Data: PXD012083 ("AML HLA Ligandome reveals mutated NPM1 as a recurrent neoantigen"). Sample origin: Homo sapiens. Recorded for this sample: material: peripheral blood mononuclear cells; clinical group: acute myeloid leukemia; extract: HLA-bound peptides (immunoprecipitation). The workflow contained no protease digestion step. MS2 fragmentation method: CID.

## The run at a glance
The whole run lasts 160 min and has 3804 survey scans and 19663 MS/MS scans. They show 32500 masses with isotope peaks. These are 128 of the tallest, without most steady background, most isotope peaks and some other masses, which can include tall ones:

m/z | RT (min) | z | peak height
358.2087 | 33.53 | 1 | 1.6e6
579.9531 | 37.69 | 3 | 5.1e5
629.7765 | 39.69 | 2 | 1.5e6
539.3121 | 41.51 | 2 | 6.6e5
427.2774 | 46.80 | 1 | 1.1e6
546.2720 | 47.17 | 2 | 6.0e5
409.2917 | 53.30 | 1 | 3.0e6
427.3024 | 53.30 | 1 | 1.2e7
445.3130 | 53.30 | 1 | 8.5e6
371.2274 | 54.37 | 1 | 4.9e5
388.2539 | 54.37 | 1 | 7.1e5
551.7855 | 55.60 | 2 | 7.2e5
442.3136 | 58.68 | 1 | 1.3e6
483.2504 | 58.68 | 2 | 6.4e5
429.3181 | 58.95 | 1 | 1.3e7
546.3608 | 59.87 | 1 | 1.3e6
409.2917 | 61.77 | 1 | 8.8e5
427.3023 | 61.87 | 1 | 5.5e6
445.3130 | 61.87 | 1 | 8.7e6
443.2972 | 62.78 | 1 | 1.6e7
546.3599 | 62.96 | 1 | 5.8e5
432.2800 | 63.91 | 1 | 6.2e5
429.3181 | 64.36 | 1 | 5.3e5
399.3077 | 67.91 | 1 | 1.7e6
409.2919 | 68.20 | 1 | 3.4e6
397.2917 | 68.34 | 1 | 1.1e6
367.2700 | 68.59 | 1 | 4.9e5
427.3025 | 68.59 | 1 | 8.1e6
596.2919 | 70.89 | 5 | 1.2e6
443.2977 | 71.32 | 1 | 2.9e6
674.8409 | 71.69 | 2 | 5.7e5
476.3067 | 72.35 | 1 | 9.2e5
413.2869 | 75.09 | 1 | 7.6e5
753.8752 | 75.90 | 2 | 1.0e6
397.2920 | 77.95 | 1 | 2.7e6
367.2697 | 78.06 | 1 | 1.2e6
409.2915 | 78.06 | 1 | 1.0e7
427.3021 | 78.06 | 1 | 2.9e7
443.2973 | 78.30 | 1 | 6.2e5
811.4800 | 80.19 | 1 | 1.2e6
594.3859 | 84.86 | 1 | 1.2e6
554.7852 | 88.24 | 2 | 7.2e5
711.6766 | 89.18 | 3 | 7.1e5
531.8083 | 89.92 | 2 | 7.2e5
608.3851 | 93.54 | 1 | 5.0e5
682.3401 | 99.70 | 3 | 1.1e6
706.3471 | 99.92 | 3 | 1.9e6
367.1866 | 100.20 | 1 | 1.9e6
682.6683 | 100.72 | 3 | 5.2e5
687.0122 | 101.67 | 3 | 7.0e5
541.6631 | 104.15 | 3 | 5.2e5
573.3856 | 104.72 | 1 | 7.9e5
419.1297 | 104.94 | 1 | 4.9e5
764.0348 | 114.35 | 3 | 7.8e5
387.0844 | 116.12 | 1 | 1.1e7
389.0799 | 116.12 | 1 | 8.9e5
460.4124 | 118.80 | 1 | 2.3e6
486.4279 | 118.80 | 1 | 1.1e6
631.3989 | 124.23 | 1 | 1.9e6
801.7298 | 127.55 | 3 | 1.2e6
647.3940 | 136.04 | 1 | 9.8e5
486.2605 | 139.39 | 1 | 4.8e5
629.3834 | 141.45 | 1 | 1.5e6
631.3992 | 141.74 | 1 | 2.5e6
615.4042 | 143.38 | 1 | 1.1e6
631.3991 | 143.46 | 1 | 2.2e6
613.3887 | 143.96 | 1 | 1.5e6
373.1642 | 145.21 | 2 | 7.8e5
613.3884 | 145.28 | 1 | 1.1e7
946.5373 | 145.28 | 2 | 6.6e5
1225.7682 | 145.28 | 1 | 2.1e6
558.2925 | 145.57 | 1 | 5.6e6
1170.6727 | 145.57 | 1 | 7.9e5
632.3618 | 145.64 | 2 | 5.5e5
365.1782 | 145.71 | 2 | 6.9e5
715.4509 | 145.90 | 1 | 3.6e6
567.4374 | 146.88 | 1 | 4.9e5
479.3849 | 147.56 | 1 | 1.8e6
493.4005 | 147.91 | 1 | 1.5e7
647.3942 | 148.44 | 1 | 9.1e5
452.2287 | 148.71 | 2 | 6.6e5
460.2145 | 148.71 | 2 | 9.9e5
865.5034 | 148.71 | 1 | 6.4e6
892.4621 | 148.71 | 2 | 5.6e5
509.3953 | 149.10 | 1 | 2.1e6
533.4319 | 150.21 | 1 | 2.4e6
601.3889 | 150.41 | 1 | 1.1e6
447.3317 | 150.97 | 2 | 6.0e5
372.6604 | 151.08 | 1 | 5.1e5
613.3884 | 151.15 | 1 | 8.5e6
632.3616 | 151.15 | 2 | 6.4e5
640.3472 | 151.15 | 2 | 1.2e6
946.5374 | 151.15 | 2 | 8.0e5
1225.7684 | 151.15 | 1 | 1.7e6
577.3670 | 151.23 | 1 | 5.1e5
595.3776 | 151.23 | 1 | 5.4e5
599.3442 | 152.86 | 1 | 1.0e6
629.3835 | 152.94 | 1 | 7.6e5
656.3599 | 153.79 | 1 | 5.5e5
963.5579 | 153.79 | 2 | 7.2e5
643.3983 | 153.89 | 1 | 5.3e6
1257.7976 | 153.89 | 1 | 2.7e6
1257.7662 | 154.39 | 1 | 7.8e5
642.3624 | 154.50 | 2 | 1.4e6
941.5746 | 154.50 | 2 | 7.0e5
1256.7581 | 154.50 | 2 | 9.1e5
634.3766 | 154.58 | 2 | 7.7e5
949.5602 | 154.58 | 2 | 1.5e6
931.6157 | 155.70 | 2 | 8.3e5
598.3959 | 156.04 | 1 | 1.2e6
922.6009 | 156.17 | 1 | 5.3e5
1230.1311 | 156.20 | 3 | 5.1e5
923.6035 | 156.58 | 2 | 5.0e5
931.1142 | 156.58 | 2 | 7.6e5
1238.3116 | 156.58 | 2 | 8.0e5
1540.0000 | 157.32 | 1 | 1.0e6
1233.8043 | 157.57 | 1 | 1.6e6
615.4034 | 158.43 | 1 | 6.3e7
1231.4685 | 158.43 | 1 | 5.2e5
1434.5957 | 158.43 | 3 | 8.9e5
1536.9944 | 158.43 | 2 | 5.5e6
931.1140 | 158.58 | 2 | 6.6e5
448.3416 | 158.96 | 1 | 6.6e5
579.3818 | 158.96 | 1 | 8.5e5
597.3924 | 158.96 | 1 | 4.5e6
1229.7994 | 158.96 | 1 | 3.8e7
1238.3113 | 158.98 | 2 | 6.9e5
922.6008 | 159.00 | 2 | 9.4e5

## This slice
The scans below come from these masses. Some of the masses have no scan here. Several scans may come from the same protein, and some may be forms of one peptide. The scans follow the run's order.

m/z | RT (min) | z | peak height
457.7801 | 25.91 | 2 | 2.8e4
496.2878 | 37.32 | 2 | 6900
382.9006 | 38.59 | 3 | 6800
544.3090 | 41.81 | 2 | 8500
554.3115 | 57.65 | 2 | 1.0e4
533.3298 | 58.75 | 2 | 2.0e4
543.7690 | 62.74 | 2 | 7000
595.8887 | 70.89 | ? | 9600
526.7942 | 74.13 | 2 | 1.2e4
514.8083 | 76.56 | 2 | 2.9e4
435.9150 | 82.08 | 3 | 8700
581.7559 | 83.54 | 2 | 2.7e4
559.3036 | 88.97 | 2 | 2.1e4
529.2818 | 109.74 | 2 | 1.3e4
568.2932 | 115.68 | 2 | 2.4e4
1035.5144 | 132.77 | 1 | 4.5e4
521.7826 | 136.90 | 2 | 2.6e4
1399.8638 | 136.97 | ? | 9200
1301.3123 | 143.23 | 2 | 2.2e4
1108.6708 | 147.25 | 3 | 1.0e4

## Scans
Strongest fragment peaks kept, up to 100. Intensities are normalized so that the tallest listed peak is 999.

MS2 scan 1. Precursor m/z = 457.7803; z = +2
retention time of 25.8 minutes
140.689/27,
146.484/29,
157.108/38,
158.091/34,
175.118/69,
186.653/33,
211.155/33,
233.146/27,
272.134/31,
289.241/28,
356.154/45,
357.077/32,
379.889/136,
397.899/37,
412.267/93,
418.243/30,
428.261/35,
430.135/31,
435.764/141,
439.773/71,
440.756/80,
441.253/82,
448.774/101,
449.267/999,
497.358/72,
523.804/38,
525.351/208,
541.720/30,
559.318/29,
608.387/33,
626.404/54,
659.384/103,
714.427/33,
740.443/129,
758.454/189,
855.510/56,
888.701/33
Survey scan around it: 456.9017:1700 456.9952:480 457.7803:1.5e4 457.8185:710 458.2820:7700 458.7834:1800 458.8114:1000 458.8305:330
Peak annotations: 449.267 precursor-NH3²⁺ | 525.351 b5 | 758.454 y7 | 740.443 b7 | 659.384 y6 | 448.774 precursor-H2O²⁺ | 412.267 b4 | 497.358 a5 | 175.118 y1 | 626.404 b6 | 157.108 y1-H2O | 158.091 y1-NH3 | 608.387 b6-H2O | 272.134 y2-NH3
Proposed sequence: RVGVITNR 99%
Protein: Small ribosomal subunit protein eS4, Y isoform 1 (RPS4Y1, P22090) (or a close relative)

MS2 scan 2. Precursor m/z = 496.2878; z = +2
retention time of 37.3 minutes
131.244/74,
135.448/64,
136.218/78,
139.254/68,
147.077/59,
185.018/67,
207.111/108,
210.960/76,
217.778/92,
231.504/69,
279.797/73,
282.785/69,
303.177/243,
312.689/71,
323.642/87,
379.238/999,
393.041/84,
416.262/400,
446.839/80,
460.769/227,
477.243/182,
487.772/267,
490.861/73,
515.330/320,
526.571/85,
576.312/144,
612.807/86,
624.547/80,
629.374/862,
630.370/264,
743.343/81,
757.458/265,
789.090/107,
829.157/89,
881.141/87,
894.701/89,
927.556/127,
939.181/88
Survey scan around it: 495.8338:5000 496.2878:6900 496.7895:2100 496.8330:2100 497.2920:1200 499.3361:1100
Peak annotations: 379.238 y7²⁺ | 629.374 y6 | 416.262 y4 | 515.330 y5 | 487.772 precursor-NH3²⁺ | 757.458 y7 | 303.177 y3 | 460.769 y8²⁺ | 477.243 b4 | 576.312 b5 | 207.111 a2
Proposed sequence: AYKNVIGAR 99%
Protein: 14-3-3 protein epsilon (YWHAE, P62258)

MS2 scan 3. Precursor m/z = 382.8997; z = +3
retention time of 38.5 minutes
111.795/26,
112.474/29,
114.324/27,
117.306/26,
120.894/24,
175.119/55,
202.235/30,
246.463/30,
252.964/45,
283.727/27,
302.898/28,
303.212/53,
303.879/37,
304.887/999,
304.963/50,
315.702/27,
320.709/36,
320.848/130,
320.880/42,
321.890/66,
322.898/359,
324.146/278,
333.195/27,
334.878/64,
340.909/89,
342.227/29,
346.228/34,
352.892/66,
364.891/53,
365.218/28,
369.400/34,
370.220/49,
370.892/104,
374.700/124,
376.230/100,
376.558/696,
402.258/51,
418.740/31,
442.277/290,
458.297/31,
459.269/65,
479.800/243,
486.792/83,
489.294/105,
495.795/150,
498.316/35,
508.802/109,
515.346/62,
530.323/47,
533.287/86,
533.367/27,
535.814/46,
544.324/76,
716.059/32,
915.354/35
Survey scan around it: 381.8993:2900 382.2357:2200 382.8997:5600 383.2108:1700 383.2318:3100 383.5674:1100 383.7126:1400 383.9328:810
Peak annotations: 495.795 y8²⁺ | 533.287 b4 | 486.792 b8²⁺ | 515.346 y4 | 175.119 y1 | 402.258 y3 | 370.220 b3 | 498.316 y4-NH3 | 342.227 a3
Proposed sequence: RVNYVLARR 90%
Protein: RNA helicase aquarius (AQR, O60306)

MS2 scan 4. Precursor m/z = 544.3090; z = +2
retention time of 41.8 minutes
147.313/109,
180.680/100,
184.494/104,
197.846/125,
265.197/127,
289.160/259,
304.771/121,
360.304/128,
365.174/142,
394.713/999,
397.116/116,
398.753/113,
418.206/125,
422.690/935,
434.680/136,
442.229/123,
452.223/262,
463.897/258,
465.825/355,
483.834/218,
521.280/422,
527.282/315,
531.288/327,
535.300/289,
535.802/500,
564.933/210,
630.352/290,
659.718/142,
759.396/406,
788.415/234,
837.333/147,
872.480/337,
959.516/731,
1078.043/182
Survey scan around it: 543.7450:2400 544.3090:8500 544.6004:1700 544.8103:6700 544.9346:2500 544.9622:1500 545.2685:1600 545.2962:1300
Peak annotations: 959.516 y8 | 535.802 precursor-NH3²⁺ | 759.396 y6 | 872.480 y7 | 531.288 y4 | 630.352 y5 | 535.300 precursor-H2O²⁺ | 289.160 y2 | 418.206 y3
Proposed sequence: KSIEVIENR 99%
Protein: Nuclear autoantigenic sperm protein (NASP, P49321)

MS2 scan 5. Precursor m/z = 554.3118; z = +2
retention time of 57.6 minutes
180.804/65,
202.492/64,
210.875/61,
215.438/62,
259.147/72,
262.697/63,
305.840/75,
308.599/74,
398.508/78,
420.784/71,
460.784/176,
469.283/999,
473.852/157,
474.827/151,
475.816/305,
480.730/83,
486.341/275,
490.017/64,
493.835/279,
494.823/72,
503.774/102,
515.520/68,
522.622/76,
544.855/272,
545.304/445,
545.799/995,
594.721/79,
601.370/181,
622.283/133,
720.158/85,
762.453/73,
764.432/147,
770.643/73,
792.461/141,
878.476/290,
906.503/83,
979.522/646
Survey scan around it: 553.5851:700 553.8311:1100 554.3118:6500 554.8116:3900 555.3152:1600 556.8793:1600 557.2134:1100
Peak annotations: 545.799 precursor-NH3²⁺ | 979.522 y8 | 545.304 precursor-H2O²⁺ | 878.476 y7 | 486.341 y4 | 601.370 y5 | 764.432 y6 | 622.283 b5
Proposed sequence: KTNYDIVVR 99%
Protein: Pumilio homolog 3 (PUM3, Q15397)

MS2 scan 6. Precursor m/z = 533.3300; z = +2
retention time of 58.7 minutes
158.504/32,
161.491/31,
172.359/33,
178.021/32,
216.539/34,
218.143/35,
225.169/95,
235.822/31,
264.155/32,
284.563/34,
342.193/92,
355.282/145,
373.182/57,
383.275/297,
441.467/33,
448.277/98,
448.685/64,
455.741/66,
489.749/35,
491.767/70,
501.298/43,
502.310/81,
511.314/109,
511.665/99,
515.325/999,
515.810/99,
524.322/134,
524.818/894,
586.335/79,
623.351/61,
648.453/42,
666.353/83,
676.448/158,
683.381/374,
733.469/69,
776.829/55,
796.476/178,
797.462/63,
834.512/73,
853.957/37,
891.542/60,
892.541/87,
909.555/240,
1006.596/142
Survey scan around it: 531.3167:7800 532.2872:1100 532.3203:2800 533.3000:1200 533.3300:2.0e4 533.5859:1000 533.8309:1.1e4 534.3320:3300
Peak annotations: 524.818 precursor-NH3²⁺ | 683.381 y7 | 383.275 b3 | 909.555 y9 | 796.476 y8 | 676.448 b6 | 355.282 a3 | 524.322 precursor-H2O²⁺ | 342.193 y7²⁺ | 666.353 y7-NH3 | 586.335 y6 | 834.512 b8 | 733.469 b7 | 891.542 b9 | 373.182 y4-NH3 | 648.453 a6
Proposed sequence: RLLPPVGTGR 99%
Protein: Uridine-cytidine kinase-like 1 (UCKL1, Q9NWZ5)

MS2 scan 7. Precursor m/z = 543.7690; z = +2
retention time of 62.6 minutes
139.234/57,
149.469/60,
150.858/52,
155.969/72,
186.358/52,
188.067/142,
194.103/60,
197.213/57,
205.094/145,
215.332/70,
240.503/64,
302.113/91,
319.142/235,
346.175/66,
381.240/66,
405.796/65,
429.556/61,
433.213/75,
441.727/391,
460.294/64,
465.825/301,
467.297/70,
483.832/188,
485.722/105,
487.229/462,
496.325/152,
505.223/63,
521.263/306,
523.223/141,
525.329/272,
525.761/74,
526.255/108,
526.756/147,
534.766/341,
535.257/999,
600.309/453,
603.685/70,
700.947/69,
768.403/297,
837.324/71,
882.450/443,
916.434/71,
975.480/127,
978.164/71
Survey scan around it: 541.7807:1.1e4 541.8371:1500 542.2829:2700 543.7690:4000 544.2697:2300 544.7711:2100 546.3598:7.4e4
Peak annotations: 535.257 precursor-NH3²⁺ | 487.229 y4 | 600.309 b6 | 882.450 b9 | 441.727 b9²⁺ | 534.766 precursor-H2O²⁺ | 768.403 b8 | 319.142 y2 | 205.094 y1 | 302.113 y2-NH3 | 433.213 b9-NH3²⁺ | 916.434 y8
Proposed sequence: AVREGSPANW 90%
Protein: Actin-like protein 6A (ACTL6A, O96019)

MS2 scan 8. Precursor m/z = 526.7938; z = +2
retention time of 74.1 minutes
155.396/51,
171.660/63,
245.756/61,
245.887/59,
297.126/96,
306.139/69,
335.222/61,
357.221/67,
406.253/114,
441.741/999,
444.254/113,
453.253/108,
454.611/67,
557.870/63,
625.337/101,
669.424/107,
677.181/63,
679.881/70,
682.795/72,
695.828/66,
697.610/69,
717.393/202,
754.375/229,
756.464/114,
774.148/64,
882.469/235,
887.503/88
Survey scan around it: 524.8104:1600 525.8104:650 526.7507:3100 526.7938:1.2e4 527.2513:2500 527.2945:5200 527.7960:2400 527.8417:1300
Peak annotations: 441.741 y7²⁺ | 882.469 y7 | 754.375 y6 | 756.464 b7 | 444.254 b8²⁺ | 669.424 b6 | 625.337 y5 | 297.126 y2 | 887.503 b8 | 335.222 b6²⁺
Proposed sequence: AVKEKISMF 99%
Protein: CTP synthase 2 (CTPS2, Q9NRF8)

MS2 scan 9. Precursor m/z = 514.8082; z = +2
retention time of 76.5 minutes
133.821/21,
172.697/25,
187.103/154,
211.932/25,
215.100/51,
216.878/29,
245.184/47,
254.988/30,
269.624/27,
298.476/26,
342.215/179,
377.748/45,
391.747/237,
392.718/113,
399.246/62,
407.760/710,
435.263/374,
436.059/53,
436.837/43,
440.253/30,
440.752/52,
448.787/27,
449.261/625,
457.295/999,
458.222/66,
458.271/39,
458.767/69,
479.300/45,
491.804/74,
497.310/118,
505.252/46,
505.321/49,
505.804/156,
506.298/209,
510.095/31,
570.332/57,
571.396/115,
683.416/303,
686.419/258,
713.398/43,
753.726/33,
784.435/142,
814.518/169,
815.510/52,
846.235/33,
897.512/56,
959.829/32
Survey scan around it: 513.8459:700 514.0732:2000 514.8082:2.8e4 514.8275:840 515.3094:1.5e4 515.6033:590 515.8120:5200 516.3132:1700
Peak annotations: 457.295 y8²⁺ | 407.760 y7²⁺ | 449.261 b8²⁺ | 686.419 y6 | 506.298 precursor-NH3²⁺ | 814.518 y7 | 505.804 precursor-H2O²⁺ | 784.435 b7 | 571.396 y5 | 392.718 b7²⁺ | 458.222 b4 | 399.246 y7-NH3²⁺ | 897.512 b8 | 440.752 b8-NH3²⁺ | 215.100 b2 | 245.184 y2 | 713.398 b6 | 440.253 b8-H2O²⁺ | 448.787 y8-NH3²⁺
Proposed sequence: DVKDRVAIL 99%
Protein: Ribose-phosphate pyrophosphokinase 1 (PRPS1, P60891) (or a close relative)

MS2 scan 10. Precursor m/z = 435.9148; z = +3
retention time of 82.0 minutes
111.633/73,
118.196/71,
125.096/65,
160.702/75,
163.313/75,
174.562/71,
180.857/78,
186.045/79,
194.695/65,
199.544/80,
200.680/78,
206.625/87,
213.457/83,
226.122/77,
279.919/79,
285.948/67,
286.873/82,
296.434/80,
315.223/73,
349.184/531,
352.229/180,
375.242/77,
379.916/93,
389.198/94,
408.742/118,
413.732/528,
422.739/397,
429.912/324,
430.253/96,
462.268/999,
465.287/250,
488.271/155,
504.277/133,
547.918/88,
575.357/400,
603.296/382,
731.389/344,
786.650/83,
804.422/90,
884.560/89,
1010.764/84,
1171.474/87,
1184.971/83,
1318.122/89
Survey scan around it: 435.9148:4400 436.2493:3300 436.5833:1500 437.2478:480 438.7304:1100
Peak annotations: 462.268 y4 | 349.184 y3 | 413.732 b7-H2O²⁺ | 575.357 y5 | 422.739 b7²⁺ | 603.296 b5 | 731.389 b6 | 429.912 precursor-H2O³⁺ | 352.229 y6²⁺ | 488.271 b4 | 389.198 b3
Proposed sequence: RTMVDKLLSSR 99%
Protein: Serine/threonine-protein kinase PLK1 (PLK1, P53350)

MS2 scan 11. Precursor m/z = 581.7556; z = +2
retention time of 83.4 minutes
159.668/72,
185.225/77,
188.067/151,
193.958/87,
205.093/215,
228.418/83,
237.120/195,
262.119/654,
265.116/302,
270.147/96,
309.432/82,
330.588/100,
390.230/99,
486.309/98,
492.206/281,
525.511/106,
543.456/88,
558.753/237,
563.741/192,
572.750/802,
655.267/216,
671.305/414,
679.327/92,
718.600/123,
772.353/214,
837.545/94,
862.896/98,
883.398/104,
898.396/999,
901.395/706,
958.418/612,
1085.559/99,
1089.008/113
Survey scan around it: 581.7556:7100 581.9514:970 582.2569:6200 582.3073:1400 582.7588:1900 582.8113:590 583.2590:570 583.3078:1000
Peak annotations: 898.396 y7 | 572.750 precursor-H2O²⁺ | 901.395 b7 | 262.119 y2 | 958.418 b8 | 671.305 b5 | 265.116 b2 | 492.206 y4 | 772.353 b6
Proposed sequence: YTKDYTEGW 99%
Protein: Activator of basal transcription 1 (ABT1, Q9ULW3)

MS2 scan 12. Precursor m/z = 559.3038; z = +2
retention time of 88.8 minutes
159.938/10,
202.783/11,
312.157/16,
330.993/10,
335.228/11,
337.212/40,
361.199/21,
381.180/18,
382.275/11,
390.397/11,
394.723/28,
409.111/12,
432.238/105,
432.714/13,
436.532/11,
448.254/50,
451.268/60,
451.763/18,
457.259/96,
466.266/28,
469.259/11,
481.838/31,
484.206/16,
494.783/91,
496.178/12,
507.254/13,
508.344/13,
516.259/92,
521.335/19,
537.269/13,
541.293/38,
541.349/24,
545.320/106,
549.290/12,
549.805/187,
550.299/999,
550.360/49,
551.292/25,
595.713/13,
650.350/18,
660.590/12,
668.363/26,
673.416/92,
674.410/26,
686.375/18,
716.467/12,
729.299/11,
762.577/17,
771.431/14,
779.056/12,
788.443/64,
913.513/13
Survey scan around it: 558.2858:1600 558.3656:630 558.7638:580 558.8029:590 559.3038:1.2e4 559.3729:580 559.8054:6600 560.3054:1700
Peak annotations: 550.299 precursor-H2O²⁺ | 545.320 y4 | 432.238 y3 | 457.259 b8²⁺ | 673.416 y5 | 494.783 y8²⁺ | 788.443 y6 | 451.268 y7²⁺ | 448.254 b8-H2O²⁺ | 337.212 y5²⁺ | 394.723 y6²⁺ | 668.363 b6-H2O | 361.199 y2 | 686.375 b6 | 312.157 b3-H2O | 913.513 b8
Proposed sequence: ESIDKIARW 99%
Protein: Spermatogenesis-associated protein 13 (SPATA13, Q96N96)

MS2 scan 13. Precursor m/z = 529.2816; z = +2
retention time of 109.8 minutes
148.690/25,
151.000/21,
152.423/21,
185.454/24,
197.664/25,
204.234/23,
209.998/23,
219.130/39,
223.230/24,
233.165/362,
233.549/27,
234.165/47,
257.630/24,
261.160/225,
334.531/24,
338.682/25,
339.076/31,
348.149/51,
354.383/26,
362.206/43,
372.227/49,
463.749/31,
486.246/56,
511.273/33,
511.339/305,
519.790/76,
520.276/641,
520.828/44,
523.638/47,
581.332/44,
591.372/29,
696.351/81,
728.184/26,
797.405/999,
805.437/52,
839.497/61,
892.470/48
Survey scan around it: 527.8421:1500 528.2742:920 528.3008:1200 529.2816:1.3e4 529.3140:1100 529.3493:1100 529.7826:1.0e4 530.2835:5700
Peak annotations: 797.405 y7 | 520.276 precursor-H2O²⁺ | 233.165 a2 | 261.160 b2 | 696.351 y6 | 805.437 b7 | 892.470 b8 | 581.332 y5 | 362.206 b3
Proposed sequence: FITDKISSF 99%
Protein: Nucleolar protein 9 (NOP9, Q86U38)

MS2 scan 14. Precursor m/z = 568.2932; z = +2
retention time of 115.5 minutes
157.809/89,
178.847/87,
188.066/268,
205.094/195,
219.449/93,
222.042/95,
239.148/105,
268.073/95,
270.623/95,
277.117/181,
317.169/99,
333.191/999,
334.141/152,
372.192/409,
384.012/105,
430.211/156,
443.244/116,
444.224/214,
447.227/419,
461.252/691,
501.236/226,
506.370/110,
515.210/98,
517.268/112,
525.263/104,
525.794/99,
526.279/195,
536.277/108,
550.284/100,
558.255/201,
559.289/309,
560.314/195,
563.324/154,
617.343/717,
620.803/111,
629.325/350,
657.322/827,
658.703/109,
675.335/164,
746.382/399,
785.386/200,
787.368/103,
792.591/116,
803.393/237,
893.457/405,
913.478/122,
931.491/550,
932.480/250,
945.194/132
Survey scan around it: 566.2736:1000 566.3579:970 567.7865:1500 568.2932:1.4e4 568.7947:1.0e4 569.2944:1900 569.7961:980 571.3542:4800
Peak annotations: 333.191 y2 | 657.322 b6-H2O | 617.343 y5 | 461.252 y3 | 931.491 b8 | 447.227 y7²⁺ | 372.192 b3-H2O | 893.457 y7 | 746.382 y6 | 559.289 precursor-H2O²⁺ | 803.393 b7 | 501.236 b4-H2O | 444.224 y3-NH3 | 558.255 b5-H2O | 785.386 b7-H2O | 205.094 y1 | 560.314 y4 | 277.117 int(FE) | 675.335 b6 | 334.141 int(FEG) | 913.478 b8-H2O
Proposed sequence: ELFEGVQKW 99%
Protein: Protein regulator of cytokinesis 1 (PRC1, O43663)

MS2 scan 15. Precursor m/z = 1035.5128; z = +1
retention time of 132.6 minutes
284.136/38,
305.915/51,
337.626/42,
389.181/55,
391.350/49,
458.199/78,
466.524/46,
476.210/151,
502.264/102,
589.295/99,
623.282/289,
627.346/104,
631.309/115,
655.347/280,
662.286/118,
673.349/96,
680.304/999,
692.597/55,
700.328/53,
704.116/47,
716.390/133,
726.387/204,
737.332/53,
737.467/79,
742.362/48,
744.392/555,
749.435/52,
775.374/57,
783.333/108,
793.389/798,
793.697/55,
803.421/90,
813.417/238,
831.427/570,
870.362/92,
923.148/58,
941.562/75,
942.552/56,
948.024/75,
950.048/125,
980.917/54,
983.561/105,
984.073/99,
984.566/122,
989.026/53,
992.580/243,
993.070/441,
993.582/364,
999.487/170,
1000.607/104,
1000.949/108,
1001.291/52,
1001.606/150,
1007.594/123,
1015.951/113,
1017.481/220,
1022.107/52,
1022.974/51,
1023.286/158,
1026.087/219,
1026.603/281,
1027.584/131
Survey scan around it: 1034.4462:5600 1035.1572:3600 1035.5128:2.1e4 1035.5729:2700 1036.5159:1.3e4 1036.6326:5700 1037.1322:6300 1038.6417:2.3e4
Peak annotations: 680.304 y6 | 793.389 y7 | 831.427 b8 | 744.392 b7 | 623.282 y5 | 655.347 b6-H2O | 813.417 b8-H2O | 726.387 b7-H2O | 673.349 b6 | 775.374 y7-H2O | 389.181 int(GPYA)
Proposed sequence: EIIGPYASW 99%
Protein: Ceramide synthase 5 (CERS5, Q8N5B7)

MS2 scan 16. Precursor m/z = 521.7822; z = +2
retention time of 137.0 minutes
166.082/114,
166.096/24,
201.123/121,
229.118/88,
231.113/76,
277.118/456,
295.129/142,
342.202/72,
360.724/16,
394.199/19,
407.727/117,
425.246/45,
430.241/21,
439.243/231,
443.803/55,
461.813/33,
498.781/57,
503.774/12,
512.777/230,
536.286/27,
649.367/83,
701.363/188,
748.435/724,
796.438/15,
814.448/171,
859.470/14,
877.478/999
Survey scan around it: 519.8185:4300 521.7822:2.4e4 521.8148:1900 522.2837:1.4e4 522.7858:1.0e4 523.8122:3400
Peak annotations: 877.478 b8 | 748.435 b7 | 277.118 y2-H2O | 439.243 b8²⁺ | 512.777 precursor-H2O²⁺ | 701.363 y6 | 814.448 y7 | 295.129 y2 | 201.123 a2 | 407.727 y7²⁺ | 229.118 b2 | 649.367 b6 | 342.202 b3 | 536.286 b5 | 430.241 b8-H2O²⁺ | 394.199 y3 | 796.438 y7-H2O | 859.470 b8-H2O
Proposed sequence: DLIGHIVEF 99%
Protein: Pumilio homolog 2 (PUM2, Q8TB72)

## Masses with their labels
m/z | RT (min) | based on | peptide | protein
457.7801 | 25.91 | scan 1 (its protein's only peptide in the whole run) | RVGVITNR | RPS4Y1 (or a close relative) (rests on one peptide)
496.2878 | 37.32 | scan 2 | AYKNVIGAR | YWHAE
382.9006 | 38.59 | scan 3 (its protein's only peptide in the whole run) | RVNYVLARR | AQR (rests on one peptide)
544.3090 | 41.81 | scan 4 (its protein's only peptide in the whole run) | KSIEVIENR | NASP (rests on one peptide)
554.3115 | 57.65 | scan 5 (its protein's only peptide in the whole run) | KTNYDIVVR | PUM3 (rests on one peptide)
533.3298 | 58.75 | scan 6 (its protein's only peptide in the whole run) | RLLPPVGTGR | UCKL1 (rests on one peptide)
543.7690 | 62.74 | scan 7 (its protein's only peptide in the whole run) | AVREGSPANW | ACTL6A (rests on one peptide)
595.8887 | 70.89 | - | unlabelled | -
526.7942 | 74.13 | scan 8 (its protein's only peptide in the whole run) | AVKEKISMF | CTPS2 (rests on one peptide)
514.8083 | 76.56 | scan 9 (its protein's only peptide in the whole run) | DVKDRVAIL | PRPS1 (or a close relative) (rests on one peptide)
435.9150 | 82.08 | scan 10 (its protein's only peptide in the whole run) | RTMVDKLLSSR | PLK1 (rests on one peptide)
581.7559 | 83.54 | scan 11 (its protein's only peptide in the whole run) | YTKDYTEGW | ABT1 (rests on one peptide)
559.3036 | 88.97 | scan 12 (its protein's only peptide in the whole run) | ESIDKIARW | SPATA13 (rests on one peptide)
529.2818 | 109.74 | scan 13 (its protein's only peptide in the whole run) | FITDKISSF | NOP9 (rests on one peptide)
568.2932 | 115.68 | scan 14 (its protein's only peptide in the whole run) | ELFEGVQKW | PRC1 (rests on one peptide)
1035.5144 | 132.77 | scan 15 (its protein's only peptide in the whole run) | EIIGPYASW | CERS5 (rests on one peptide)
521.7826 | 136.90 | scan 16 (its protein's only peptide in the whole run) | DLIGHIVEF | PUM2 (rests on one peptide)
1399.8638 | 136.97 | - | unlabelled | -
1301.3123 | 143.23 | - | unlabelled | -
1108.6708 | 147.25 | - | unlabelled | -